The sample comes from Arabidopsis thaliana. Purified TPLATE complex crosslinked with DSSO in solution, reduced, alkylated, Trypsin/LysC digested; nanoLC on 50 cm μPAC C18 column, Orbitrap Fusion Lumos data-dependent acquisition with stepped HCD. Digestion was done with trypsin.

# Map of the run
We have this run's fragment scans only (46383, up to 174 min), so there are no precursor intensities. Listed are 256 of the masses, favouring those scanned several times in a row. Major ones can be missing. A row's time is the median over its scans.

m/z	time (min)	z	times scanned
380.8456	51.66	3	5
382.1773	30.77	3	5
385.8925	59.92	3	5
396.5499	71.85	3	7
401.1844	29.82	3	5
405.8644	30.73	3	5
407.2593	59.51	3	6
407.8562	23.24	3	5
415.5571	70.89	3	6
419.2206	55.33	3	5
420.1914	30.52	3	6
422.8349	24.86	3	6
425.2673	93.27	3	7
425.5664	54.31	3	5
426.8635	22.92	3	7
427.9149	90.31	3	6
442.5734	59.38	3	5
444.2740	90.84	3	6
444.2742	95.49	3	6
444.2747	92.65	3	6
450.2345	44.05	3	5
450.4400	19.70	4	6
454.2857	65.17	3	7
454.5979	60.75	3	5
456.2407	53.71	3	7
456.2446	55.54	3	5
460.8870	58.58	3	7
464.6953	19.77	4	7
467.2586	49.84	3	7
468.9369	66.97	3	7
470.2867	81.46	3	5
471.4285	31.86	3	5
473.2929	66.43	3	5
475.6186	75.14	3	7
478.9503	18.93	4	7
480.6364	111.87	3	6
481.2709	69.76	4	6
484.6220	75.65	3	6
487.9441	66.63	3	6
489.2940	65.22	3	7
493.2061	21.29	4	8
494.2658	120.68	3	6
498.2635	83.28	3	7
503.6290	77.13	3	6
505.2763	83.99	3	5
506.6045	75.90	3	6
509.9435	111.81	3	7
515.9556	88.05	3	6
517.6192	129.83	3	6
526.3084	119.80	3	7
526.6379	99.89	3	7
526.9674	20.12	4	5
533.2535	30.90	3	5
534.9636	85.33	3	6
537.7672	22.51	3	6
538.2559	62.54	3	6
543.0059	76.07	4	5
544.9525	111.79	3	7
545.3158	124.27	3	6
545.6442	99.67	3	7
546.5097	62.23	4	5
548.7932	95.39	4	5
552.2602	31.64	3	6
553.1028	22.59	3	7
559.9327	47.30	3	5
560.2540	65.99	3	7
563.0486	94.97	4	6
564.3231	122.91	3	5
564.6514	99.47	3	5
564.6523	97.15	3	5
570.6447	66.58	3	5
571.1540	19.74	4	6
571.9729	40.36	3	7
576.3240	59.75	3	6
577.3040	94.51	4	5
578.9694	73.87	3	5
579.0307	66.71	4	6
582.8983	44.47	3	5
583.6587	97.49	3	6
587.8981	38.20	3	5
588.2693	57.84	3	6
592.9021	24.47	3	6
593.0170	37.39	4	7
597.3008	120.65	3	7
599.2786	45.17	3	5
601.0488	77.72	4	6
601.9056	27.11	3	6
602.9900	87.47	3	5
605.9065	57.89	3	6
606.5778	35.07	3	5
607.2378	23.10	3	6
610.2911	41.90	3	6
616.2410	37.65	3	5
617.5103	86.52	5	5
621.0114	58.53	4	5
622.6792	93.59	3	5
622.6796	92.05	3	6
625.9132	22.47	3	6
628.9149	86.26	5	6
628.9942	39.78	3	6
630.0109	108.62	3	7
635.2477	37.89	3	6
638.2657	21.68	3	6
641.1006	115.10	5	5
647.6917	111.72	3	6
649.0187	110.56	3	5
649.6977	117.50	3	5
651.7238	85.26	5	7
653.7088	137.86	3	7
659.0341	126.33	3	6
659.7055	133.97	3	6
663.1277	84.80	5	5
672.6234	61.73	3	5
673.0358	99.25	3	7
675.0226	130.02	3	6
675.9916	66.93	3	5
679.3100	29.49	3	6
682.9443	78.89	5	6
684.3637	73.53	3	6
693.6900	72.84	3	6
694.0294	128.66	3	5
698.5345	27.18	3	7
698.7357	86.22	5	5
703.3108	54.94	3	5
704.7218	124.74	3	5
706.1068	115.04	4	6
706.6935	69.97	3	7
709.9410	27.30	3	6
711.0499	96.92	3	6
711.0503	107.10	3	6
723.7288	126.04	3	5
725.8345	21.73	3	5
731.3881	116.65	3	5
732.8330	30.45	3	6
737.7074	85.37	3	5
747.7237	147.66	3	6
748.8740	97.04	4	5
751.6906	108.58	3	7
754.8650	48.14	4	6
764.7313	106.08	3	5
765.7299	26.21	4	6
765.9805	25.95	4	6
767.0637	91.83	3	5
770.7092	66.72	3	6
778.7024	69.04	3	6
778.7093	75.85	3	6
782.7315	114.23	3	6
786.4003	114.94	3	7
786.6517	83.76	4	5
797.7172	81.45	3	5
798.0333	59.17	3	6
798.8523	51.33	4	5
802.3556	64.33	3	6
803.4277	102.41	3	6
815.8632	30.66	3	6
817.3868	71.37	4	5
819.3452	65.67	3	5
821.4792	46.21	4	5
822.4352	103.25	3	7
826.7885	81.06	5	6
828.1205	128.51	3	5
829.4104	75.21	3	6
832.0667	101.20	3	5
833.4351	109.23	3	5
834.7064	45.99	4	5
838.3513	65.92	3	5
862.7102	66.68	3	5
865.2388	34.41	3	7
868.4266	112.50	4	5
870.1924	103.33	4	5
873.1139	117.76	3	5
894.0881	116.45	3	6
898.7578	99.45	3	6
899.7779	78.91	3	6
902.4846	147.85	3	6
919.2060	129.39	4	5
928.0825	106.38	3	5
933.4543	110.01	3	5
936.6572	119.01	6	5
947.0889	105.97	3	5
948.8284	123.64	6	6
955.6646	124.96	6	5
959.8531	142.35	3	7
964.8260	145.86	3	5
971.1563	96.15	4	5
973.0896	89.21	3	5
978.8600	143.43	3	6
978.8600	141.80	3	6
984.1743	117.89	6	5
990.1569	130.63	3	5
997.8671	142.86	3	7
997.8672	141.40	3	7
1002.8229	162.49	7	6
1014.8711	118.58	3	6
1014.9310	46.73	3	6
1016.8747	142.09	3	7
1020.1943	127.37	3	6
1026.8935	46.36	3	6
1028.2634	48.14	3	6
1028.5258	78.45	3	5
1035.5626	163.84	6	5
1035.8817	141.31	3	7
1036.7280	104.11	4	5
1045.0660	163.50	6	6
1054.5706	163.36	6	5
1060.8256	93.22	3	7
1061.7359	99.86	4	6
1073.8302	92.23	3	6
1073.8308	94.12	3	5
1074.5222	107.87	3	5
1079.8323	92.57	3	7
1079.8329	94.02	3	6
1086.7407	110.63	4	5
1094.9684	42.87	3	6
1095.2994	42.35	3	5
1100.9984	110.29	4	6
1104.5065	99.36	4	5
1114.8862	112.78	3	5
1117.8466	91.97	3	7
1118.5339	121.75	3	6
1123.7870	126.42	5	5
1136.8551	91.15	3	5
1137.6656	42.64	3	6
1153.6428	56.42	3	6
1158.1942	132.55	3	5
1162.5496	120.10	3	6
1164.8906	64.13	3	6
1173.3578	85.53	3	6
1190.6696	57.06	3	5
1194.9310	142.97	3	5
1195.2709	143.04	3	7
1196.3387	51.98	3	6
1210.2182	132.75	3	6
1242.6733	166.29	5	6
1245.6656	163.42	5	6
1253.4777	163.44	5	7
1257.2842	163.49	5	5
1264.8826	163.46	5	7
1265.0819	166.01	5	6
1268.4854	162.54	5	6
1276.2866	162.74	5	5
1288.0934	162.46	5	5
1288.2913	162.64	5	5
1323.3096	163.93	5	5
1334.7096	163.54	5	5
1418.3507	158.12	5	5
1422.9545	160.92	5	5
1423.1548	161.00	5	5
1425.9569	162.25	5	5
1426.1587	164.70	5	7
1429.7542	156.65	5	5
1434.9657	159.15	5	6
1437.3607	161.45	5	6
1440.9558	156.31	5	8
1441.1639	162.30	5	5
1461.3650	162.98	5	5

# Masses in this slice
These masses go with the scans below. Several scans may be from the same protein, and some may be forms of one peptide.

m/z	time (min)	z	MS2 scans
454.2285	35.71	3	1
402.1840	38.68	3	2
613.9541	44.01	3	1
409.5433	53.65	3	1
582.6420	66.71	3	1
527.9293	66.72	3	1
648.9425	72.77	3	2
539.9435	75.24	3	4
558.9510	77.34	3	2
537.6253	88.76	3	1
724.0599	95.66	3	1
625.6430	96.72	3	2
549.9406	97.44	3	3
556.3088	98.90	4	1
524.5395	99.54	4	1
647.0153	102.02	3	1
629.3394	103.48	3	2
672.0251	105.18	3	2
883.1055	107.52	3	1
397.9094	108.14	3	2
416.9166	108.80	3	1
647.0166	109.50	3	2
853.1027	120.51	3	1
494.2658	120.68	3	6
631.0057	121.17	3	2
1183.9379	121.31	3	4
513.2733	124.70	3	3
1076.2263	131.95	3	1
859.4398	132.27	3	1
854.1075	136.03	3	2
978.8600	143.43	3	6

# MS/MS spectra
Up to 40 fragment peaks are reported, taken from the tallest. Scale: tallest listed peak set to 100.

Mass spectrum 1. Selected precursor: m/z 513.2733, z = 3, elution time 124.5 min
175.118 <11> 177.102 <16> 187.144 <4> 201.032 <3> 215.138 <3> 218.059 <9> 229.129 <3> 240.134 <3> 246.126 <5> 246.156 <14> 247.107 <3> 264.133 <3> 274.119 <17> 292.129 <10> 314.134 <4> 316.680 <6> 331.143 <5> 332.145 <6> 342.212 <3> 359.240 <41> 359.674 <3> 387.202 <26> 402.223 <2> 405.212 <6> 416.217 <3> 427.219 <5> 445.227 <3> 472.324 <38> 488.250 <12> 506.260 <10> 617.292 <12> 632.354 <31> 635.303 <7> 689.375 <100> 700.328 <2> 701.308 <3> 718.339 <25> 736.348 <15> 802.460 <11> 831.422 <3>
Annotated peaks: 175.118 -> y1, 246.156 -> y2, 359.240 -> y3, 472.324 -> y4, 632.354 -> y5, 316.680 -> y5^2+, 689.375 -> y6, 802.460 -> y7, 292.129 -> b2, 405.212 -> b3, 506.260 -> b4, 635.303 -> b5, 736.348 -> b6, 229.129 -> y2-NH3, 342.212 -> y3-NH3, 274.119 -> b2-H2O, 387.202 -> b3-H2O, 488.250 -> b4-H2O, 617.292 -> b5-H2O, 718.339 -> b6-H2O, 831.422 -> b7-H2O, 177.102 -> a1, 264.133 -> a2, 187.144 -> internal IT-CO, 215.138 -> internal IT, 218.059 -> internal GC(cam), 314.134 -> internal TET-H2O, 331.143 -> internal LGC(cam), 332.145 -> internal TET, 445.227 -> internal ITET
Suggested sequence: (cam)-FSITETLGC(cam)ILAR (0.70)
Protein: Protein TPLATE (TPLATE, F4J8D3), if the peptide is right

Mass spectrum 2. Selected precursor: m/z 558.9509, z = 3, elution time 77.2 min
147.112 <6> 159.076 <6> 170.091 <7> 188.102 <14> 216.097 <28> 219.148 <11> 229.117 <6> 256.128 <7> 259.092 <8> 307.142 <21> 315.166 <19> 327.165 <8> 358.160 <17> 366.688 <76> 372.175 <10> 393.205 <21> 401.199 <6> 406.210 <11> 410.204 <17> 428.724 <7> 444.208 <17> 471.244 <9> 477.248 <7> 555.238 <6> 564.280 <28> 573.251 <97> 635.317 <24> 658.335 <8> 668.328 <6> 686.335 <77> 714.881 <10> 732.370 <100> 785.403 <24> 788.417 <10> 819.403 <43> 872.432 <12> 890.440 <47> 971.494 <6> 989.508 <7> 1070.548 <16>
Annotated peaks: 147.112 -> y1, 307.142 -> y2, 406.210 -> y3, 477.248 -> y4, 564.280 -> y5, 635.317 -> y6, 732.370 -> y7, 366.688 -> y7^2+, 819.403 -> y8, 410.204 -> y8^2+, 890.440 -> y9, 989.508 -> y10, 216.097 -> b2, 315.166 -> b3, 444.208 -> b4, 573.251 -> b5, 686.335 -> b6, 785.403 -> b7, 401.199 -> y8-H2O^2+, 872.432 -> y9-H2O, 971.494 -> y10-H2O, 555.238 -> b5-H2O, 668.328 -> b6-H2O, 188.102 -> a2, 658.335 -> a6, 159.076 -> internal AS, 229.117 -> internal VE, 256.128 -> internal ASP, 259.092 -> internal EE, 327.165 -> internal ASPA, 358.160 -> internal VEE, 372.175 -> internal EEI, 471.244 -> internal VEEI
Suggested sequence: (cam)-SAVEEIVASPASAVC(cam)K (0.70)
Protein: Protein TPLATE (TPLATE, F4J8D3), if the peptide is right

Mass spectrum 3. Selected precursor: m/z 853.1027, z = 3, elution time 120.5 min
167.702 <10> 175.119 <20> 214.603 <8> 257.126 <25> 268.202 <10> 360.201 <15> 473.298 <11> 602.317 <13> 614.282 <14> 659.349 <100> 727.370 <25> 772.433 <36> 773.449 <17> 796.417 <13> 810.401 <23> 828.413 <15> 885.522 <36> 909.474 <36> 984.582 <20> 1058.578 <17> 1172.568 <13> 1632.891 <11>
Annotated peaks: 175.119 -> y1, 360.201 -> y3, 602.317 -> y5, 659.349 -> y6, 772.433 -> y7, 885.522 -> y8, 984.582 -> y9, 257.126 -> b2, 614.282 -> b5, 727.370 -> b6, 828.413 -> b7, 810.401 -> b7-H2O, 909.474 -> b8-H2O
Suggested sequence: (cam)-AQVEELTVDEEC(cam)LVLLGEIGQR (0.70)
Protein: RuvB-like protein 1 (RIN1, Q9FMR9), if the peptide is right

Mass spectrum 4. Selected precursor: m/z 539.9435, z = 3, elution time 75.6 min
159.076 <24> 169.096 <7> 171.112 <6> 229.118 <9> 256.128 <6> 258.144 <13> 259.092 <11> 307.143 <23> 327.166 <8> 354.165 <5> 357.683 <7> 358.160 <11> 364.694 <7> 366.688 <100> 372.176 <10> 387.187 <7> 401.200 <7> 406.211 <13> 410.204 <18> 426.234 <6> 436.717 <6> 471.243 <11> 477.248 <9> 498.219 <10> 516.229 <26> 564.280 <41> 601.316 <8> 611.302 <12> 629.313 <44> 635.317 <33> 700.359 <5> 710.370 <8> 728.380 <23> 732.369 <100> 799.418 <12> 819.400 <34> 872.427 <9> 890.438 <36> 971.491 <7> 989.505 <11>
Annotated peaks: 307.143 -> y2, 406.211 -> y3, 477.248 -> y4, 564.280 -> y5, 635.317 -> y6, 732.369 -> y7, 366.688 -> y7^2+, 819.400 -> y8, 410.204 -> y8^2+, 890.438 -> y9, 989.505 -> y10, 159.076 -> b2, 258.144 -> b3, 387.187 -> b4, 516.229 -> b5, 629.313 -> b6, 728.380 -> b7, 799.418 -> b8, 357.683 -> y7-H2O^2+, 401.200 -> y8-H2O^2+, 872.427 -> y9-H2O, 436.717 -> y9-H2O^2+, 971.491 -> y10-H2O, 498.219 -> b5-H2O, 611.302 -> b6-H2O, 710.370 -> b7-H2O, 601.316 -> a6, 169.096 -> internal PA, 171.112 -> internal AV, 229.118 -> internal VE, 256.128 -> internal ASP, 259.092 -> internal EE, 327.166 -> internal ASPA, 354.165 -> internal EEI-H2O, 358.160 -> internal VEE, 372.176 -> internal EEI, 426.234 -> internal PASAV, 471.243 -> internal VEEI
Suggested sequence: SAVEEIVASPASAVC(cam)K (0.99)
Protein: Protein TPLATE (TPLATE, F4J8D3)

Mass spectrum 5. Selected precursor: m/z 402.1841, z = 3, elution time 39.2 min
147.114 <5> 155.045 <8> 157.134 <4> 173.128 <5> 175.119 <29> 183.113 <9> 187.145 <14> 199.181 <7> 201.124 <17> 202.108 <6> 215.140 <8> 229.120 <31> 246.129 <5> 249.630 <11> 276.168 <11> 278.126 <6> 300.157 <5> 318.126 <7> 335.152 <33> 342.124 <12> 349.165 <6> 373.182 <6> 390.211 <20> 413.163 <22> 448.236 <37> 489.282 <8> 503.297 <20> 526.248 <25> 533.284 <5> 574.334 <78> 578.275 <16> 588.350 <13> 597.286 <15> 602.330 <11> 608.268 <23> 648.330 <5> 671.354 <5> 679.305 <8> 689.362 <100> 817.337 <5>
Annotated peaks: 175.119 -> y1, 335.152 -> y2, 448.236 -> y3, 608.268 -> y4, 679.305 -> y5, 342.124 -> b2, 413.163 -> b3, 526.248 -> b4, 597.286 -> b5, 318.126 -> y2-NH3, 278.126 -> b2-CH4SO, 349.165 -> b3-CH4SO, 533.284 -> b5-CH4SO
Suggested sequence: M(ox)H(cam)ALAC(cam)IC(cam)R (0.55); (cam)-M(ox)HALAC(cam)IC(cam)R (0.20)
Same sequence; the site is what is uncertain.
Protein: Protein TPLATE (TPLATE, F4J8D3), if the peptide is right

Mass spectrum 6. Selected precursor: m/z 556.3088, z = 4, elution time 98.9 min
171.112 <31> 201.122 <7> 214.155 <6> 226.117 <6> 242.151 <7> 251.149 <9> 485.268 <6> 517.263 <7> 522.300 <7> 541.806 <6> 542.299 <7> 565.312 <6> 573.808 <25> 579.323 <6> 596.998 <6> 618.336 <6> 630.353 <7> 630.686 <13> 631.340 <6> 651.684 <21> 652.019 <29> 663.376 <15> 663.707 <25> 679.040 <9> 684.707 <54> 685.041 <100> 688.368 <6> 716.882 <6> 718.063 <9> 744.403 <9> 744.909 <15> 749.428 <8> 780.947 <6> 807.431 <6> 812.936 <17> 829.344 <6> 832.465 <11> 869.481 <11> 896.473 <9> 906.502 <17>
Annotated peaks: 522.300 -> y4, 749.428 -> y6, 896.473 -> y7, 517.263 -> y8^2+, 573.808 -> y9^2+, 744.403 -> y12^2+, 812.936 -> y13^2+, 542.299 -> y13^3+, 869.481 -> y14^2+, 651.684 -> y16^3+, 684.707 -> y17^3+, 171.112 -> b2, 485.268 -> b5, 832.465 -> y7-CH4SO, 541.806 -> y9-CH4SO^2+, 652.019 -> y16^3+ isotope, 685.041 -> y17^3+ isotope, 744.909 -> y12^2+ isotope
Suggested sequence: AVVTNLHLLDLHM(ox)QVSLFR (0.99)
Protein: Protein TPLATE (TPLATE, F4J8D3)

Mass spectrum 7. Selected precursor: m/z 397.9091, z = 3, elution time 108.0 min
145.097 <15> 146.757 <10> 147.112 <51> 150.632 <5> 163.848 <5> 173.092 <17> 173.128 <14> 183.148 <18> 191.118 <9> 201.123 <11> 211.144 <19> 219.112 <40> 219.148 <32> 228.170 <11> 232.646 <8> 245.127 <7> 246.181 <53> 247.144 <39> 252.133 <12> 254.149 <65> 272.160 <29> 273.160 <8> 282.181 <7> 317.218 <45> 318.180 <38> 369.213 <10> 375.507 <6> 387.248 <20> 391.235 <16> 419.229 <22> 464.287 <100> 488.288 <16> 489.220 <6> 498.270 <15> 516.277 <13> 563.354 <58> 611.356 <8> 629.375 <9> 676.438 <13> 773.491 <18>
Annotated peaks: 147.112 -> y1, 246.181 -> y2, 317.218 -> y3, 464.287 -> y4, 232.646 -> y4^2+, 563.354 -> y5, 282.181 -> y5^2+, 676.438 -> y6, 773.491 -> y7, 387.248 -> y7^2+, 173.092 -> b2, 272.160 -> b3, 419.229 -> b4, 516.277 -> b5, 228.170 -> y2-H2O, 254.149 -> b3-H2O, 498.270 -> b5-H2O, 611.356 -> b6-H2O, 145.097 -> a2, 391.235 -> a4, 488.288 -> a5, 173.128 -> internal TV-CO, 183.148 -> internal PL-CO, 191.118 -> internal FA-CO, 201.123 -> internal TV, 211.144 -> internal PL, 219.112 -> internal FA, 219.148 -> internal VF-CO, 245.127 -> internal FP, 247.144 -> internal VF, 318.180 -> internal VFA
Suggested sequence: ATVFPLVFAVK (0.99)
Protein: Protein TPLATE (TPLATE, F4J8D3)

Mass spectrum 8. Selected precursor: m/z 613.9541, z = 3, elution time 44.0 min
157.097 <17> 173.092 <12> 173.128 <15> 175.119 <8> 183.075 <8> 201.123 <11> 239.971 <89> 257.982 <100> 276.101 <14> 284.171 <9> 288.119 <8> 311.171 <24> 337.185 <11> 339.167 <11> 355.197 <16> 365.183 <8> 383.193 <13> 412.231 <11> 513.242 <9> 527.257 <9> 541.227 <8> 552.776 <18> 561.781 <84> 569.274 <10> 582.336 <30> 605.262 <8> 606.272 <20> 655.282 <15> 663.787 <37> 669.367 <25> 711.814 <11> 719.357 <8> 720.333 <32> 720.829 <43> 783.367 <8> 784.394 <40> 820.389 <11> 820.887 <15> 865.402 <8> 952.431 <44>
Annotated peaks: 284.171 -> y2, 412.231 -> y4, 527.257 -> y5, 783.367 -> y7, 513.242 -> y9^2+, 606.272 -> y11^2+, 663.787 -> y12^2+, 720.333 -> y13^2+, 820.389 -> y15^2+, 288.119 -> b3, 655.282 -> y12-NH3^2+, 711.814 -> y13-NH3^2+, 183.075 -> b2-H2O, 383.193 -> b4-H2O, 173.092 -> a2, 720.829 -> y13^2+ isotope, 820.887 -> y15^2+ isotope
Suggested sequence: EASLLDGENQQQDGAHK (0.99)
Protein: SWI/SNF complex subunit SWI3C (SWI3C, Q9XI07)

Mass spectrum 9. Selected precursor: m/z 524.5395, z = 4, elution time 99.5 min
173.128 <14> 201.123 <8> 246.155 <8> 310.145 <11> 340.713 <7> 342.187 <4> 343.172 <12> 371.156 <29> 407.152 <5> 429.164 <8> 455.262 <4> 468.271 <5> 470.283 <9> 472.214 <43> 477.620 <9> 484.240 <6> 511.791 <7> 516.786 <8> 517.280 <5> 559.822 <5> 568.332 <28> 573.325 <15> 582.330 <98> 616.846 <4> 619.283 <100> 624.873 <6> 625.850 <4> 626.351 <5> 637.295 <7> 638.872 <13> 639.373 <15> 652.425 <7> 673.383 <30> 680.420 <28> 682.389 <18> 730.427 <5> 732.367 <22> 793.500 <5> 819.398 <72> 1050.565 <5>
Annotated peaks: 246.155 -> y2, 343.172 -> y3, 472.214 -> y4, 619.283 -> y5, 310.145 -> y5^2+, 732.367 -> y6, 819.398 -> y7, 342.187 -> b3, 470.283 -> b4, 680.420 -> b6, 340.713 -> b6^2+, 468.271 -> b9^2+, 1050.565 -> b10, 582.330 -> b11^2+, 638.872 -> b12^2+, 682.389 -> b13^2+, 455.262 -> b13^3+, 516.786 -> b10-H2O^2+, 573.325 -> b11-H2O^2+, 673.383 -> b13-H2O^2+, 652.425 -> a6, 173.128 -> internal IS-CO, 201.123 -> internal IS, 371.156 -> internal PGTD, 484.240 -> internal PGTDI, 639.373 -> b12^2+ isotope
Suggested sequence: RGQKPLPGTDIISLFED(-h2o)AR (0.85)
Protein: Protein TPLATE (TPLATE, F4J8D3)

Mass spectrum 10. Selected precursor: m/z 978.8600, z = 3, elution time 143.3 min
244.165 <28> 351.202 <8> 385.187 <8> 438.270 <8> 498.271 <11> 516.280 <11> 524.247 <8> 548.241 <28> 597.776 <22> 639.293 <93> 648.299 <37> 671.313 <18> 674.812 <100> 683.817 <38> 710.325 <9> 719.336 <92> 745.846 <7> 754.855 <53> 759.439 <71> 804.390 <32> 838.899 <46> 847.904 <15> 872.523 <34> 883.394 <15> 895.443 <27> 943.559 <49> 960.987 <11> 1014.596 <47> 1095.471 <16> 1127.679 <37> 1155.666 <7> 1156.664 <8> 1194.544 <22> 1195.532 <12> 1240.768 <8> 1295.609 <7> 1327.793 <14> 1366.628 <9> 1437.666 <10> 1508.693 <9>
Annotated peaks: 244.165 -> y2, 759.439 -> y7, 872.523 -> y8, 943.559 -> y9, 1014.596 -> y10, 1127.679 -> y11, 1240.768 -> y12, 1327.793 -> y13, 524.247 -> b4, 671.313 -> b5, 883.394 -> b7, 1095.471 -> b9, 548.241 -> b9^2+, 1194.544 -> b10, 597.776 -> b10^2+, 648.299 -> b11^2+, 1366.628 -> b12, 683.817 -> b12^2+, 1437.666 -> b13, 719.336 -> b13^2+, 1508.693 -> b14, 754.855 -> b14^2+, 804.390 -> b15^2+, 847.904 -> b16^2+, 960.987 -> b18^2+, 639.293 -> b11-H2O^2+, 674.812 -> b12-H2O^2+, 710.325 -> b13-H2O^2+, 745.846 -> b14-H2O^2+, 838.899 -> b16-H2O^2+, 895.443 -> b17-H2O^2+, 516.280 -> internal PAFSL
Suggested sequence: TDLH(cam)FPDPDVTAAAVSILAALPAFSLPK (0.60); TD(cam)LHFPDPDVTAAAVSILAALPAFSLPK (0.10)
Same sequence; the site is what is uncertain.
Protein: Protein TPLATE (TPLATE, F4J8D3), if the peptide is right

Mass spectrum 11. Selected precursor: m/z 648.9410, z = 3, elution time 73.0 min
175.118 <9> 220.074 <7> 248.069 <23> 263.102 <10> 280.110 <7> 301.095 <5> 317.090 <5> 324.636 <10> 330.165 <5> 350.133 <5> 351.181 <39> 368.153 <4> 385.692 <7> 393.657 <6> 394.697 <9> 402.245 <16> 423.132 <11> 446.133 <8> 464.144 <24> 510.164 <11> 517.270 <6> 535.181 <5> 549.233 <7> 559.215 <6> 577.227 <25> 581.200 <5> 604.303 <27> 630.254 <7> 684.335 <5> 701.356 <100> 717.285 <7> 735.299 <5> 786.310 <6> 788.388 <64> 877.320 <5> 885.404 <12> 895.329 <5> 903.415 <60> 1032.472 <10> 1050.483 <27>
Annotated peaks: 175.118 -> y1, 402.245 -> y3, 517.270 -> y4, 604.303 -> y5, 701.356 -> y6, 351.181 -> y6^2+, 788.388 -> y7, 394.697 -> y7^2+, 903.415 -> y8, 1050.483 -> y9, 248.069 -> b2, 464.144 -> b4, 577.227 -> b5, 735.299 -> b7, 895.329 -> b8, 684.335 -> y6-NH3, 385.692 -> y7-H2O^2+, 885.404 -> y8-H2O, 1032.472 -> y9-H2O, 317.090 -> b3-H2O, 446.133 -> b4-H2O, 559.215 -> b5-H2O, 630.254 -> b6-H2O, 717.285 -> b7-H2O, 877.320 -> b8-H2O, 220.074 -> a2, 549.233 -> a5, 263.102 -> internal FD, 330.165 -> internal SEI, 350.133 -> internal FDS, 423.132 -> internal C(cam)FD, 510.164 -> internal SC(cam)FD
Suggested sequence: C(cam)SSEIASC(cam)FDSPSDNLR (0.99)
Protein: Protein TPLATE (TPLATE, F4J8D3)

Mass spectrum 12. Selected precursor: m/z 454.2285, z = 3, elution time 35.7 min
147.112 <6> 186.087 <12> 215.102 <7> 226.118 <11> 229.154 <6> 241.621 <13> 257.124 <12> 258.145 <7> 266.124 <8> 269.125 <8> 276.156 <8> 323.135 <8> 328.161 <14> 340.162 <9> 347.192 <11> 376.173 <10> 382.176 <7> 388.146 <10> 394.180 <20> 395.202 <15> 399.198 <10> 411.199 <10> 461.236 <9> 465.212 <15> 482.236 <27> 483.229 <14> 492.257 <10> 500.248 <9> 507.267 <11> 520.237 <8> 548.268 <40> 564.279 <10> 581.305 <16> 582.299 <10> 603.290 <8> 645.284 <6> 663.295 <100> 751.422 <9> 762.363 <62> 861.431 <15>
Annotated peaks: 147.112 -> y1, 276.156 -> y2, 347.192 -> y3, 461.236 -> y4, 548.268 -> y5, 663.295 -> y6, 762.363 -> y7, 861.431 -> y8, 328.161 -> b4, 399.198 -> b5, 500.248 -> b6, 258.145 -> y2-H2O, 266.124 -> y5-NH3^2+, 645.284 -> y6-H2O, 382.176 -> b5-NH3, 482.236 -> b6-H2O, 581.305 -> b7-H2O, 186.087 -> internal AN, 215.102 -> internal VD, 257.124 -> internal AAN, 388.146 -> internal DSNA
Suggested sequence: AAANATVVDSNAEK (0.99)
Protein: Protein TPLATE (TPLATE, F4J8D3)

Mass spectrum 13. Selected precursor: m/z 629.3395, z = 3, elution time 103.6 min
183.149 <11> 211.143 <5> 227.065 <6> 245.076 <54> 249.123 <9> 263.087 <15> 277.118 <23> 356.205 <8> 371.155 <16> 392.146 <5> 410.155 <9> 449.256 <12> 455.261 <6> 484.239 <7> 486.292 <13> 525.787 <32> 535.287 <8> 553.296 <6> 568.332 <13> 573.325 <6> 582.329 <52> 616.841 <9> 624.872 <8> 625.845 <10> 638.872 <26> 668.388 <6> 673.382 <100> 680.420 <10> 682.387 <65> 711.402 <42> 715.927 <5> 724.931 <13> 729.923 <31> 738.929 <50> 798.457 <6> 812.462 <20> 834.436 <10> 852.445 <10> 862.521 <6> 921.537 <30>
Against scan 9, the neutral mass is about 209.13 Da lighter. The peaks in common include that scan's b6, b11^2+, b12^2+ and b13^2+. Shifted by that mass: scan 9's y4 to 263.087 (y2 here), y5 to 410.155 (y3 here).
Annotated peaks: 263.087 -> y2, 410.155 -> y3, 680.420 -> b6, 525.787 -> b10^2+, 582.329 -> b11^2+, 638.872 -> b12^2+, 682.387 -> b13^2+, 738.929 -> b14^2+, 812.462 -> b15^2+, 245.076 -> y2-H2O, 392.146 -> y3-H2O, 573.325 -> b11-H2O^2+, 673.382 -> b13-H2O^2+, 729.923 -> b14-H2O^2+, 183.149 -> internal PL-CO, 211.143 -> internal PL, 249.123 -> internal FE-CO, 277.118 -> internal FE, 371.155 -> internal PGTD, 484.239 -> internal PGTDI
Suggested sequence: RGQKPLPGTDIISLFED (0.90)
Protein: Protein TPLATE (TPLATE, F4J8D3)

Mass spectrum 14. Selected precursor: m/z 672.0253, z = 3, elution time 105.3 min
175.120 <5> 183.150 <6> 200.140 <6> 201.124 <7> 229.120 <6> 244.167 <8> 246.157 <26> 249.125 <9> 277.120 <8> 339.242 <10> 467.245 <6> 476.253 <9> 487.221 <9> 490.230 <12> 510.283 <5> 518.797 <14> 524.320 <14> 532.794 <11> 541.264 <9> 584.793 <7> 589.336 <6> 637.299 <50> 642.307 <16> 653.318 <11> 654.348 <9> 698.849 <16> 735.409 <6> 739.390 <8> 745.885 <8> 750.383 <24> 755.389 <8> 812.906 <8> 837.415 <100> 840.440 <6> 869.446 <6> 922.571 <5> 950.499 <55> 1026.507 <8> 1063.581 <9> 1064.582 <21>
Annotated peaks: 175.120 -> y1, 246.157 -> y2, 490.230 -> y4, 637.299 -> y5, 750.383 -> y6, 837.415 -> y7, 950.499 -> y8, 1063.581 -> y9, 745.885 -> y13^2+, 524.320 -> b5, 476.253 -> b9^2+, 1064.582 -> b10, 532.794 -> b10^2+, 589.336 -> b11^2+, 467.245 -> b9-H2O^2+, 201.124 -> internal IS, 249.125 -> internal FE-CO, 277.120 -> internal FE, 339.242 -> internal KPL, 541.264 -> internal PGTD(cam)I, 654.348 -> internal PGTD(cam)II
Suggested sequence: GQKPLPGTD(cam)IISLFEDAR (0.65)
Protein: Protein TPLATE (TPLATE, F4J8D3), if the peptide is right

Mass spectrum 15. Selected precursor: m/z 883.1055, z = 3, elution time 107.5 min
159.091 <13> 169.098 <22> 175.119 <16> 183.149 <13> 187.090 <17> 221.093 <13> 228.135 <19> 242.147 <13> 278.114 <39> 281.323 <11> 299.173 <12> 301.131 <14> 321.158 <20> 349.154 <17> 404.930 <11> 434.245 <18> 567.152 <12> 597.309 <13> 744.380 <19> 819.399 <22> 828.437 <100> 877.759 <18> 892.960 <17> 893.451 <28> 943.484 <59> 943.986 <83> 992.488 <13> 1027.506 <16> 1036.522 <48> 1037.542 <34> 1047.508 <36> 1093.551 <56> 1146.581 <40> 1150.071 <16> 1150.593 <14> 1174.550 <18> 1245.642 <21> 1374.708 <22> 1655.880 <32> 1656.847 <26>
Annotated peaks: 819.399 -> y6, 1047.508 -> y8, 1146.581 -> y9, 1245.642 -> y10, 1374.708 -> y11, 744.380 -> y12^2+, 1655.880 -> y14, 828.437 -> y14^2+, 892.960 -> y15^2+, 943.484 -> y16^2+, 1036.522 -> y17^2+, 1093.551 -> y18^2+, 1150.071 -> y19^2+, 221.093 -> b2, 278.114 -> b3, 349.154 -> b4, 1027.506 -> y17-H2O^2+, 321.158 -> a4, 169.098 -> internal PA, 228.135 -> internal LN, 299.173 -> internal ALN, 301.131 -> internal NW, 159.091 -> immonium W, 943.986 -> y16^2+ isotope
Suggested sequence: GYGALNWTEPALEVVEVC(cam)RPC(cam)VK (0.99)
Protein: Protein TPLATE (TPLATE, F4J8D3)

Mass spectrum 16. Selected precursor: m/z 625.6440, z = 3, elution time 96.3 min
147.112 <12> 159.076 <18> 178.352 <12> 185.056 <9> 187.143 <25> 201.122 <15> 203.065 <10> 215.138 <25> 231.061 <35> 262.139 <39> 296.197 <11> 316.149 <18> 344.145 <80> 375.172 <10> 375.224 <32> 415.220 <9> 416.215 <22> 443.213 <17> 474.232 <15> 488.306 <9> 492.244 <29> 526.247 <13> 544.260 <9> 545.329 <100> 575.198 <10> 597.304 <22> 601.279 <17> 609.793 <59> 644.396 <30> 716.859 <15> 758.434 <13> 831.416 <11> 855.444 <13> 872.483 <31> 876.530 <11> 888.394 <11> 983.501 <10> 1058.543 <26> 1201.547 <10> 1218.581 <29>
Annotated peaks: 147.112 -> y1, 262.139 -> y2, 375.224 -> y3, 488.306 -> y4, 545.329 -> y5, 644.396 -> y6, 758.434 -> y7, 872.483 -> y8, 1058.543 -> y9, 1218.581 -> y10, 609.793 -> y10^2+, 716.859 -> y12^2+, 231.061 -> b2, 344.145 -> b3, 443.213 -> b4, 544.260 -> b5, 1201.547 -> y10-NH3, 601.279 -> y10-NH3^2+, 526.247 -> b5-H2O, 203.065 -> a2, 316.149 -> a3, 415.220 -> a4, 187.143 -> internal TL-CO, 201.122 -> internal VT, 215.138 -> internal TL, 375.172 -> internal TLC(cam)
Suggested sequence: DDLVTLC(cam)E(cam)NNVGLLDK (0.90)
Protein: Protein TPLATE (TPLATE, F4J8D3)

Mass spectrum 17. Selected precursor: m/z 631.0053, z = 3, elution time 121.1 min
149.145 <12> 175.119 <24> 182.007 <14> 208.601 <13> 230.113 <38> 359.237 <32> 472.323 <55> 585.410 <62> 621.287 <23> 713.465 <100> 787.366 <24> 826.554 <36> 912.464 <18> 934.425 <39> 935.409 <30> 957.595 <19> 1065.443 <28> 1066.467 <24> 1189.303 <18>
Annotated peaks: 175.119 -> y1, 359.237 -> y3, 472.323 -> y4, 585.410 -> y5, 713.465 -> y6, 826.554 -> y7, 957.595 -> y8, 230.113 -> b2, 621.287 -> b5, 934.425 -> b8, 1065.443 -> b9, 787.366 -> b7-H2O
Suggested sequence: TQIYDPSEMIQIIAIR (0.99)
Protein: RuvB-like protein 1 (RIN1, Q9FMR9)

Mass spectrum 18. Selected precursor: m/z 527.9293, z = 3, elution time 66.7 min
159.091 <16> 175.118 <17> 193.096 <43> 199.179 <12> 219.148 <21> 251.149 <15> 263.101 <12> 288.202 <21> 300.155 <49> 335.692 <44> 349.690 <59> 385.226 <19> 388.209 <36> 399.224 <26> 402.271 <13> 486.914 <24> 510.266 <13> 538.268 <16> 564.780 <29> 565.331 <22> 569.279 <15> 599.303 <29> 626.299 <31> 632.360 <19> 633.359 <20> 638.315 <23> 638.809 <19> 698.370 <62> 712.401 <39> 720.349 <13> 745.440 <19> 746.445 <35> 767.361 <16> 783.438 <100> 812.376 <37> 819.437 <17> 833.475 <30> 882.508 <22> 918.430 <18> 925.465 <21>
Annotated peaks: 918.430 -> y8, 219.148 -> a2
Suggested sequence: VFFNGVSPTHYEGK (0.60)
Protein: Protein trichome birefringence-like 39 (TBL39, Q9SIN2), if the peptide is right
Probably co-isolated: LHHPNVVAFYGVVK/3 at m/z 527.30, with 251.149 -> b2, 388.209 -> b3, 402.271 -> y4, 565.331 -> y5, 599.303 -> b5, 698.370 -> b6, 712.401 -> y6, 783.438 -> y7, 882.508 -> y8

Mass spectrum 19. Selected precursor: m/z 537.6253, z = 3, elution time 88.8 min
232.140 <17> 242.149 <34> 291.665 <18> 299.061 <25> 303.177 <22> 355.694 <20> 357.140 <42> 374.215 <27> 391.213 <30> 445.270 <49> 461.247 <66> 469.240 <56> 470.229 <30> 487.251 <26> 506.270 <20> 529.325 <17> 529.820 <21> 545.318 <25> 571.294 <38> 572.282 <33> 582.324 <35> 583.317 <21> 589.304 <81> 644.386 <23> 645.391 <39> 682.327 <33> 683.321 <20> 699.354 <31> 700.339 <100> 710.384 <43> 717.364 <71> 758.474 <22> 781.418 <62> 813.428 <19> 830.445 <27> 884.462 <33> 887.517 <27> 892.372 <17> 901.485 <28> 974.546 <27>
Annotated peaks: no ion series assigned
Suggested sequence: unknown

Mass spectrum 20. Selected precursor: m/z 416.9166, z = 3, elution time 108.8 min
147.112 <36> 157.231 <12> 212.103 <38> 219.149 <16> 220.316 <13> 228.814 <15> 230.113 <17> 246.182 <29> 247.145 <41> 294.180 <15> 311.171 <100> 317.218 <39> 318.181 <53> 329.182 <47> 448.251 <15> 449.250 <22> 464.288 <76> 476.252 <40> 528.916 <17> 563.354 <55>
Compared with scan 7, this peptide measures about 57.02 Da heavier. Recurring here: that scan's y1, y2, y3, y4 and y5. Moved by the same mass: scan 7's b2 to 230.113, b3 to 329.182, b4 to 476.252.
Annotated peaks: 147.112 -> y1, 246.182 -> y2, 317.218 -> y3, 464.288 -> y4, 563.354 -> y5, 230.113 -> b2, 329.182 -> b3, 476.252 -> b4, 212.103 -> b2-H2O, 311.171 -> b3-H2O, 219.149 -> internal VF-CO, 247.145 -> internal VF, 318.181 -> internal VFA
Suggested sequence: (cam)-ATVFPLVFAVK (0.75)
Protein: Protein TPLATE (TPLATE, F4J8D3), if the peptide is right

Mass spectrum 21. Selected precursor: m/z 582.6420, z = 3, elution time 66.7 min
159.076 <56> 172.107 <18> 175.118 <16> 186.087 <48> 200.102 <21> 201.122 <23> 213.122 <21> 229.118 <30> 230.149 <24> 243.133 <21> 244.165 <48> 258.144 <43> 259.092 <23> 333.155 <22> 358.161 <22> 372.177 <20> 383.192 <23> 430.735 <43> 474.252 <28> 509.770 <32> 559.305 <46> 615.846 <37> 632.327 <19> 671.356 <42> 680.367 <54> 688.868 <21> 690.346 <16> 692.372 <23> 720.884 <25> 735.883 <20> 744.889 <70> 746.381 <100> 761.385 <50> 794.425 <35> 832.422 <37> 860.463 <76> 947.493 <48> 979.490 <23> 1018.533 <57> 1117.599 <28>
Relative to scan 4, the neutral mass is about 128.10 Da heavier. The peaks in common include scan 4's b2 and b3. Shifted by that mass, divided by the ion's charge: that scan's y5 to 692.372 (y6 here), y7 to 860.463 (y8 here), y7^2+ to 430.735 (y8^2+ here), y8 to 947.493 (y9 here), y8^2+ to 474.252 (y9^2+ here).
Annotated peaks: 692.372 -> y6, 860.463 -> y8, 430.735 -> y8^2+, 947.493 -> y9, 474.252 -> y9^2+, 1018.533 -> y10, 509.770 -> y10^2+, 1117.599 -> y11, 559.305 -> y11^2+, 615.846 -> y12^2+, 680.367 -> y13^2+, 744.889 -> y14^2+, 794.425 -> y15^2+, 159.076 -> b2, 258.144 -> b3, 746.381 -> y7-NH3, 671.356 -> y13-H2O^2+, 735.883 -> y14-H2O^2+, 230.149 -> a3, 201.122 -> internal VE-CO, 229.118 -> internal VE, 243.133 -> internal EI, 259.092 -> internal EE, 358.161 -> internal VEE, 372.177 -> internal EEI
Suggested sequence: SAVEEIVASPASAVC(cam)KK (0.99)
Protein: Protein TPLATE (TPLATE, F4J8D3)

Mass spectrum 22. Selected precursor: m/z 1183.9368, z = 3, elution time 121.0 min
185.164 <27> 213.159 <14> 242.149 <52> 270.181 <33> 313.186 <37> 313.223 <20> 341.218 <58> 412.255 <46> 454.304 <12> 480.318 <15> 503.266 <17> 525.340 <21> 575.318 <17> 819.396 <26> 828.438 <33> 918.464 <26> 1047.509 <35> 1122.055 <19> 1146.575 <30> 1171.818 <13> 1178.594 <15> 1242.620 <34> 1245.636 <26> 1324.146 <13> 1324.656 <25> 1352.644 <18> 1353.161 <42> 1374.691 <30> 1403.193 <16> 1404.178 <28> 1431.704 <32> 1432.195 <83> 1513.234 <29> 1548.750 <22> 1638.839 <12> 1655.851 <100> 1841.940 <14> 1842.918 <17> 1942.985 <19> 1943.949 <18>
Against scan 15, the neutral mass is about 902.49 Da heavier. Shared peaks include that scan's y6, y8, y9, y10, y11, y14 and y14^2+.
Annotated peaks: 503.266 -> y4, 819.396 -> y6, 918.464 -> y7, 1047.509 -> y8, 1146.575 -> y9, 1245.636 -> y10, 1374.691 -> y11, 1655.851 -> y14, 828.438 -> y14^2+, 1841.940 -> y15, 1942.985 -> y16, 1122.055 -> y18^2+, 1178.594 -> y19^2+, 1242.620 -> y21^2+, 1324.146 -> y22^2+, 1403.193 -> y24^2+, 1431.704 -> y25^2+, 1513.234 -> y26^2+, 1548.750 -> y27^2+, 213.159 -> b2, 270.181 -> b3, 341.218 -> b4, 454.304 -> b5, 525.340 -> b6, 1638.839 -> y14-NH3, 185.164 -> a2, 313.223 -> a4, 242.149 -> internal IGA, 313.186 -> internal GALA, 1324.656 -> y22^2+ isotope, 1432.195 -> y25^2+ isotope
Suggested sequence: VIGALAYGTGYGALNWTE(cam)PALEVVEVC(cam)RPC(cam)VK (0.90)
Protein: Protein TPLATE (TPLATE, F4J8D3)

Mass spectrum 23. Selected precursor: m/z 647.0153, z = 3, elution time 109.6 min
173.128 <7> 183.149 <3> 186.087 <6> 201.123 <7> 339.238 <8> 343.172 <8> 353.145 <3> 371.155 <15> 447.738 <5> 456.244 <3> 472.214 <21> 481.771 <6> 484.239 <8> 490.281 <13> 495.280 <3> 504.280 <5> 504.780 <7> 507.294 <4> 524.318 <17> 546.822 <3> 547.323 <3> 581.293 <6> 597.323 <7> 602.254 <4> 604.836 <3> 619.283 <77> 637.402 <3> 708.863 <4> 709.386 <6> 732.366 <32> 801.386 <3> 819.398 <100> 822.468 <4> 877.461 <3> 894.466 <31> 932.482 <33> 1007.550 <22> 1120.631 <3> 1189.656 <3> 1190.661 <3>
Against scan 9, this peptide measures about 156.10 Da lighter. Shared peaks include scan 9's y3, y4, y5, y6 and y7. Shifted by that mass, divided by the ion's charge: scan 9's b3 to 186.087 (b2 here), b6 to 524.318 (b5 here), b10 to 894.466 (b9 here), b11^2+ to 504.280 (b10^2+ here).
Annotated peaks: 343.172 -> y3, 472.214 -> y4, 619.283 -> y5, 732.366 -> y6, 819.398 -> y7, 932.482 -> y8, 186.087 -> b2, 524.318 -> b5, 894.466 -> b9, 447.738 -> b9^2+, 1007.550 -> b10, 504.280 -> b10^2+, 1120.631 -> b11, 602.254 -> y5-NH3, 801.386 -> y7-H2O, 507.294 -> b5-NH3, 1189.656 -> b12-H2O, 173.128 -> internal IS-CO, 201.123 -> internal IS, 339.238 -> internal KPL, 371.155 -> internal PGTD, 484.239 -> internal PGTDI, 581.293 -> internal PLPGTD, 597.323 -> internal PGTDII, 504.780 -> b10^2+ isotope, 1190.661 -> b12-H2O isotope
Suggested sequence: GQKPLPGTDIISLFED(-h2o)AR (0.85)
Protein: Protein TPLATE (TPLATE, F4J8D3)

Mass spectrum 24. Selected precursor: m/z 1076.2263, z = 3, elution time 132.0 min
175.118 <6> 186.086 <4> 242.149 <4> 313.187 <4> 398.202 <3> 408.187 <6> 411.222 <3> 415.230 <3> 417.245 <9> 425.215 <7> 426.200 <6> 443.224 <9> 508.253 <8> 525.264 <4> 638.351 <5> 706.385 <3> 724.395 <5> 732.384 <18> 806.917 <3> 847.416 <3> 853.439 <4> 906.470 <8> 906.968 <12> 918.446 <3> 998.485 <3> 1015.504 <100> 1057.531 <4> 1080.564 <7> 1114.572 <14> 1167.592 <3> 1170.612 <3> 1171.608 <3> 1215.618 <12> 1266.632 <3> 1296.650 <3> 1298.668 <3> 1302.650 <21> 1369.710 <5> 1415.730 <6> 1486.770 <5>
Annotated peaks: 175.118 -> y1, 417.245 -> y3, 732.384 -> y6, 847.416 -> y7, 918.446 -> y8, 1015.504 -> y9, 508.253 -> y9^2+, 1114.572 -> y10, 1215.618 -> y11, 1302.650 -> y12, 1415.730 -> y13, 1486.770 -> y14, 186.086 -> b2, 443.224 -> b5, 724.395 -> b8, 853.439 -> b9, 1080.564 -> b11, 1167.592 -> b12, 998.485 -> y9-NH3, 425.215 -> b5-H2O, 426.200 -> b5-NH3, 706.385 -> b8-H2O, 1296.650 -> b13-H2O, 415.230 -> a5, 242.149 -> internal QL, 313.187 -> internal LQA, 411.222 -> internal PALE, 525.264 -> internal PALEN, 638.351 -> internal PALENI
Suggested sequence: GQGSLPALENISFGQLQALSTVPADSLDLER (0.99)
Protein: SWI/SNF complex subunit SWI3C (SWI3C, Q9XI07)

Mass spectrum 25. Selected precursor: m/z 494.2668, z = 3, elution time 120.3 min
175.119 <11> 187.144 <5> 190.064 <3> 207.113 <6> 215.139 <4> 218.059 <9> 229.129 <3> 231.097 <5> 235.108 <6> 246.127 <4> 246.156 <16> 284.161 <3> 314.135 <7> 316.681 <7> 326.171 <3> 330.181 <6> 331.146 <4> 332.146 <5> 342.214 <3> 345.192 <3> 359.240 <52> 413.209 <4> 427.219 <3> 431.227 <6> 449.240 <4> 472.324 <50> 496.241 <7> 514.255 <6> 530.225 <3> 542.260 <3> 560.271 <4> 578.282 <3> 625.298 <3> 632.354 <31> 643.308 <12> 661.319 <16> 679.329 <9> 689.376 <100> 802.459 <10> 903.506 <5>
Annotated peaks: 175.119 -> y1, 246.156 -> y2, 359.240 -> y3, 472.324 -> y4, 632.354 -> y5, 316.681 -> y5^2+, 689.376 -> y6, 345.192 -> y6^2+, 802.459 -> y7, 903.506 -> y8, 235.108 -> b2, 449.240 -> b4, 578.282 -> b5, 679.329 -> b6, 229.129 -> y2-NH3, 342.214 -> y3-NH3, 330.181 -> b3-H2O, 431.227 -> b4-H2O, 560.271 -> b5-H2O, 661.319 -> b6-H2O, 207.113 -> a2, 187.144 -> internal IT-CO, 190.064 -> internal GC(cam)-CO, 215.139 -> internal IT, 218.059 -> internal GC(cam), 231.097 -> internal TE, 314.135 -> internal TET-H2O, 332.146 -> internal TET
Suggested sequence: FSITETLGC(cam)ILAR (0.99)
Protein: Protein TPLATE (TPLATE, F4J8D3)

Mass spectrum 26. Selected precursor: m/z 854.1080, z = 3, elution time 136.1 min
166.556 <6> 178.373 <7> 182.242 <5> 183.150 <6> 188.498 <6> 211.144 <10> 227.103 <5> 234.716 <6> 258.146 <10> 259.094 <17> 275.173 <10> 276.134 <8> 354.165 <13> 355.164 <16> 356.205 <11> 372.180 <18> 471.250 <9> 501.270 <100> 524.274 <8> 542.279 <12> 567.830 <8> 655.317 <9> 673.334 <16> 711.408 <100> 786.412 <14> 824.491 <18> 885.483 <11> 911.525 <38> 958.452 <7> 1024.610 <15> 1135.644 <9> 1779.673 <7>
Annotated peaks: 275.173 -> y2, 501.270 -> y4, 711.408 -> y6, 356.205 -> y6^2+, 824.491 -> y7, 911.525 -> y8, 1024.610 -> y9, 259.094 -> b2, 372.180 -> b3, 471.250 -> b4, 542.279 -> b5, 673.334 -> b6, 786.412 -> b7, 885.483 -> b8, 258.146 -> y2-NH3, 1135.644 -> y10-NH3, 567.830 -> y10-H2O^2+, 354.165 -> b3-H2O, 524.274 -> b5-H2O, 655.317 -> b6-H2O, 183.150 -> internal LP-CO, 211.144 -> internal LP, 227.103 -> internal PE, 276.134 -> internal FQ, 355.164 -> internal PEQ
Suggested sequence: EELVAMLVESC(cam)FQLSLPLPEQK (0.99)
Protein: Protein TPLATE (TPLATE, F4J8D3)

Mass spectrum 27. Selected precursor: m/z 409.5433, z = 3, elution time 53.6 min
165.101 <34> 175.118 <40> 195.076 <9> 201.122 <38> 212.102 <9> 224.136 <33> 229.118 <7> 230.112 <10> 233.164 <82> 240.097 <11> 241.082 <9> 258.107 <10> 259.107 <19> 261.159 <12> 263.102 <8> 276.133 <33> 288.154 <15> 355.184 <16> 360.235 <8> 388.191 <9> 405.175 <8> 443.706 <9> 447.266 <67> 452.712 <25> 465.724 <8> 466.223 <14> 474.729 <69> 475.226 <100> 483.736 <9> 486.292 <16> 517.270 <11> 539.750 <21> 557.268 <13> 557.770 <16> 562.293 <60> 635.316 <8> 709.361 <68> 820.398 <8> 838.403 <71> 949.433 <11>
Annotated peaks: 175.118 -> y1, 360.235 -> y2, 447.266 -> y3, 224.136 -> y3^2+, 562.293 -> y4, 709.361 -> y5, 355.184 -> y5^2+, 838.403 -> y6, 483.736 -> y7^2+, 557.268 -> y8^2+, 261.159 -> b2, 820.398 -> y6-H2O, 949.433 -> y7-NH3, 474.729 -> y7-H2O^2+, 475.226 -> y7-NH3^2+, 233.164 -> a2, 230.112 -> internal QE-CO, 240.097 -> internal QE-H2O, 258.107 -> internal QE, 263.102 -> internal FD, 276.133 -> internal FQ, 405.175 -> internal FQE, 557.770 -> y8^2+ isotope
Suggested sequence: LFQEFDSK(cam)R (0.90)
Protein: Protein TPLATE (TPLATE, F4J8D3)

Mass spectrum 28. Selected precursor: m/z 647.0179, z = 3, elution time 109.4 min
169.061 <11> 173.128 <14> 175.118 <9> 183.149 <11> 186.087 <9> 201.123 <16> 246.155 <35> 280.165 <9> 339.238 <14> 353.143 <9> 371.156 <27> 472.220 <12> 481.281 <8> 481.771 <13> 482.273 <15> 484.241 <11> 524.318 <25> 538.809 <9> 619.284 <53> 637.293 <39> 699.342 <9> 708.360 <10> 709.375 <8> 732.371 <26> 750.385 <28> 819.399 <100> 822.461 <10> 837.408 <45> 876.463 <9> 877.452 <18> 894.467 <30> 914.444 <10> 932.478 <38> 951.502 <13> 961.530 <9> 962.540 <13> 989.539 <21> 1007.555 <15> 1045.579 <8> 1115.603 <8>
Annotated peaks: no ion series assigned
Suggested sequence: unidentified

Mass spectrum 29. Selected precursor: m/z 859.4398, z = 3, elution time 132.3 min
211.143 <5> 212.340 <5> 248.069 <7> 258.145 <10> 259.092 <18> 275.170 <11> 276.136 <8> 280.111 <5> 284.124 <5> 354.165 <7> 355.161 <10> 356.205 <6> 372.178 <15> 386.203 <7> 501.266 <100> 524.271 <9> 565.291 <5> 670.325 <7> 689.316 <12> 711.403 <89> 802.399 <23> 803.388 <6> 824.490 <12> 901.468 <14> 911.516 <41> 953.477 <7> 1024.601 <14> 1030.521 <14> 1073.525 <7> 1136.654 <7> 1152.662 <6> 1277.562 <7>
Against scan 26, this peptide measures about 16.00 Da heavier. The peaks in common include scan 26's b3, y2, y4, y6, y6^2+, y7, y8 and y9. Moved by the same mass: scan 26's b6 to 689.316, b7 to 802.399, b8 to 901.468.
Annotated peaks: 275.170 -> y2, 501.266 -> y4, 711.403 -> y6, 356.205 -> y6^2+, 824.490 -> y7, 911.516 -> y8, 1024.601 -> y9, 1152.662 -> y10, 259.092 -> b2, 372.178 -> b3, 689.316 -> b6, 802.399 -> b7, 901.468 -> b8, 1277.562 -> b11, 258.145 -> y2-NH3, 386.203 -> y3-H2O, 354.165 -> b3-H2O, 524.271 -> b5-H2O, 211.143 -> internal LP, 248.069 -> internal SC(cam), 276.136 -> internal FQ, 355.161 -> internal PEQ
Suggested sequence: EELVAM(ox)LVESC(cam)FQLSLPLPEQK (0.99)
Protein: Protein TPLATE (TPLATE, F4J8D3)

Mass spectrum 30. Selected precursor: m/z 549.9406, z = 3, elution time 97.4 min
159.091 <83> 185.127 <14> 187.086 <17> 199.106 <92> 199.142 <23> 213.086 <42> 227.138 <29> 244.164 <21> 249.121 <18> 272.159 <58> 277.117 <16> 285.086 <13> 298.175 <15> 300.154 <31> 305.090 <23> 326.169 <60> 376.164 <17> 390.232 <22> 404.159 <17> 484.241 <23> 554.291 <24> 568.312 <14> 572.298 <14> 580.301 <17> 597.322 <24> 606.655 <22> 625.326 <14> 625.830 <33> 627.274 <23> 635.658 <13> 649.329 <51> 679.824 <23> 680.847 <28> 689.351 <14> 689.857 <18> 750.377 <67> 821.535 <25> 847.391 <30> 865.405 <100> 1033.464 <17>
Annotated peaks: 390.232 -> y4, 649.329 -> y6, 750.377 -> y7, 865.405 -> y8, 272.159 -> b2, 484.241 -> b4, 597.322 -> b5, 847.391 -> y8-H2O, 1033.464 -> y9-H2O, 679.824 -> y12-H2O^2+, 244.164 -> a2, 199.106 -> internal TP, 213.086 -> internal PD, 305.090 -> internal C(cam)SG, 326.169 -> internal PDL, 404.159 -> internal VC(cam)SG, 627.274 -> internal PDLWD, 159.091 -> immonium W
Suggested sequence: (cam)-LTPDLWDTVC(cam)SGVK (0.70)
Protein: Protein TPLATE (TPLATE, F4J8D3), if the peptide is right

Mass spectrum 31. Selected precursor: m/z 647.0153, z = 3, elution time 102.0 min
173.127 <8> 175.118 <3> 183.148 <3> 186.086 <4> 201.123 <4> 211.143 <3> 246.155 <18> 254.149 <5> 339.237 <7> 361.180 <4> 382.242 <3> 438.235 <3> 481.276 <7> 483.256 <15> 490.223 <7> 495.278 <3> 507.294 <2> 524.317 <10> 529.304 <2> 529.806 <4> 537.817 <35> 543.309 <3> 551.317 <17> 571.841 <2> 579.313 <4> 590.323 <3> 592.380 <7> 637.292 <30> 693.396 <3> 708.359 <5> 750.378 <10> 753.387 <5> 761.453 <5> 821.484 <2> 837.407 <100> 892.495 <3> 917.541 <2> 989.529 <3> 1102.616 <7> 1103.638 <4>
Against scan 9, the neutral mass is about 156.10 Da lighter. Recurring here: that scan's y2. Moved by the same mass: scan 9's b3 to 186.086 (b2 here), b6 to 524.317 (b5 here).
Annotated peaks: 175.118 -> y1, 246.155 -> y2, 361.180 -> y3, 490.223 -> y4, 637.292 -> y5, 750.378 -> y6, 837.407 -> y7, 708.359 -> y13^2+, 186.086 -> b2, 524.317 -> b5, 989.529 -> b10, 1102.616 -> b11, 507.294 -> b5-NH3, 254.149 -> b5-NH3^2+, 173.127 -> internal IS-CO, 183.148 -> internal PL-CO, 201.123 -> internal IS, 211.143 -> internal PL, 339.237 -> internal KPL, 579.313 -> internal PGTD(-h2o)II
Suggested sequence: GQKPLPGTD(-h2o)IISLFEDAR (0.65); GQKPLPGT(-h2o)DIISLFEDAR (0.20)
Same sequence; the site is what is uncertain.
Protein: Protein TPLATE (TPLATE, F4J8D3)

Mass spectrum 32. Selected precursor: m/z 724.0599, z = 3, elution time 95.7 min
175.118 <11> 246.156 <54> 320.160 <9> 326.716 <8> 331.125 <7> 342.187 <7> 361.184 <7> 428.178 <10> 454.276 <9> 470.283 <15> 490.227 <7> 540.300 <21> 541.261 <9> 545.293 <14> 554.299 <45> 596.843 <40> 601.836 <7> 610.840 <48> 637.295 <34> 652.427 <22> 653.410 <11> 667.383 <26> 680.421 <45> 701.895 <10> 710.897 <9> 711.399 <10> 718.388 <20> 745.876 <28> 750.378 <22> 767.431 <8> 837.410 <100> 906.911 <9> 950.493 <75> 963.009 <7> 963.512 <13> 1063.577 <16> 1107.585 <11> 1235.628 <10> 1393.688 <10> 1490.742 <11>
Compared with scan 9, this peptide measures about 75.03 Da heavier. Shared peaks include that scan's b3, b4, b6 and y2.
Annotated peaks: 175.118 -> y1, 246.156 -> y2, 361.184 -> y3, 490.227 -> y4, 637.295 -> y5, 750.378 -> y6, 837.410 -> y7, 950.493 -> y8, 1063.577 -> y9, 1235.628 -> y10, 1393.688 -> y12, 1490.742 -> y13, 745.876 -> y13^2+, 342.187 -> b3, 470.283 -> b4, 680.421 -> b6, 1107.585 -> b10, 554.299 -> b10^2+, 610.840 -> b11^2+, 667.383 -> b12^2+, 710.897 -> b13^2+, 963.009 -> b17^2+, 545.293 -> b10-H2O^2+, 601.836 -> b11-H2O^2+, 701.895 -> b13-H2O^2+, 652.427 -> a6, 718.388 -> precursor-NH3^3+, 331.125 -> internal GTD(cam), 428.178 -> internal PGTD(cam), 541.261 -> internal PGTD(cam)I, 711.399 -> b13^2+ isotope, 963.512 -> b17^2+ isotope
Suggested sequence: RGQKPLPGTD(cam)IISLFEDAR (0.90)
Protein: Protein TPLATE (TPLATE, F4J8D3)

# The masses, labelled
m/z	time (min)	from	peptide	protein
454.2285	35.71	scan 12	AAANATVVDSNAEK	TPLATE
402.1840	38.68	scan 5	M(ox)H(cam)ALAC(cam)IC(cam)R (uncertain)	TPLATE, if the peptide is right
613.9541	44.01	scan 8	EASLLDGENQQQDGAHK	SWI3C
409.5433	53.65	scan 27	LFQEFDSK(cam)R	TPLATE
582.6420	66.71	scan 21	SAVEEIVASPASAVC(cam)KK	TPLATE
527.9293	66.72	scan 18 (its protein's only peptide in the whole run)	VFFNGVSPTHYEGK (uncertain)	TBL39, if the peptide is right (rests on one peptide)
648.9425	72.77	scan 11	C(cam)SSEIASC(cam)FDSPSDNLR	TPLATE
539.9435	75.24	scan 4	SAVEEIVASPASAVC(cam)K	TPLATE
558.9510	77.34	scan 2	(cam)-SAVEEIVASPASAVC(cam)K (uncertain)	TPLATE, if the peptide is right
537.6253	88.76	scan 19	unlabelled	-
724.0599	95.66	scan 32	RGQKPLPGTD(cam)IISLFEDAR	TPLATE
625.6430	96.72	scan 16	DDLVTLC(cam)E(cam)NNVGLLDK	TPLATE
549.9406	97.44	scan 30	(cam)-LTPDLWDTVC(cam)SGVK (uncertain)	TPLATE, if the peptide is right
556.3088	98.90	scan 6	AVVTNLHLLDLHM(ox)QVSLFR	TPLATE
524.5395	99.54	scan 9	RGQKPLPGTDIISLFED(-h2o)AR	TPLATE
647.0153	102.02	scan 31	GQKPLPGTD(-h2o)IISLFEDAR (site uncertain)	TPLATE
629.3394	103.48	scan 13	RGQKPLPGTDIISLFED	TPLATE
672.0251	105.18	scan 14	GQKPLPGTD(cam)IISLFEDAR (uncertain)	TPLATE, if the peptide is right
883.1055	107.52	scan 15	GYGALNWTEPALEVVEVC(cam)RPC(cam)VK	TPLATE
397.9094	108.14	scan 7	ATVFPLVFAVK	TPLATE
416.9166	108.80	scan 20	(cam)-ATVFPLVFAVK (uncertain)	TPLATE, if the peptide is right
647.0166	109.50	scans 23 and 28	GQKPLPGTDIISLFED(-h2o)AR	TPLATE
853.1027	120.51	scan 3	(cam)-AQVEELTVDEEC(cam)LVLLGEIGQR (uncertain)	RIN1, if the peptide is right
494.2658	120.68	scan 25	FSITETLGC(cam)ILAR	TPLATE
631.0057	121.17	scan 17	TQIYDPSEMIQIIAIR	RIN1
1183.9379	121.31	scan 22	VIGALAYGTGYGALNWTE(cam)PALEVVEVC(cam)RPC(cam)VK	TPLATE
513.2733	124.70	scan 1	(cam)-FSITETLGC(cam)ILAR (uncertain)	TPLATE, if the peptide is right
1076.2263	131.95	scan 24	GQGSLPALENISFGQLQALSTVPADSLDLER	SWI3C
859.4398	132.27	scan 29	EELVAM(ox)LVESC(cam)FQLSLPLPEQK	TPLATE
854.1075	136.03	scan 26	EELVAMLVESC(cam)FQLSLPLPEQK	TPLATE
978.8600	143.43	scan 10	TDLH(cam)FPDPDVTAAAVSILAALPAFSLPK (uncertain)	TPLATE, if the peptide is right

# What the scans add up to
- Scans 4, 6, 7, 9, 11, 12, 13, 15, 16, 21, 22, 23, 25, 26, 27, 29, 31 and 32: 15 peptides of Protein TPLATE (TPLATE, F4J8D3). These scans cover residues 43-59, 116-161, 191-199, 250-260, 281-294, 365-383, 422-440, 456-477 and 485-516 of its 1176 residues. Scans 1, 2, 5, 10, 14, 20 and 30 may belong here too.
- Scans 8 and 24: 2 peptides of SWI/SNF complex subunit SWI3C (SWI3C, Q9XI07). These scans cover residues 116-146 and 545-561 of its 807 residues.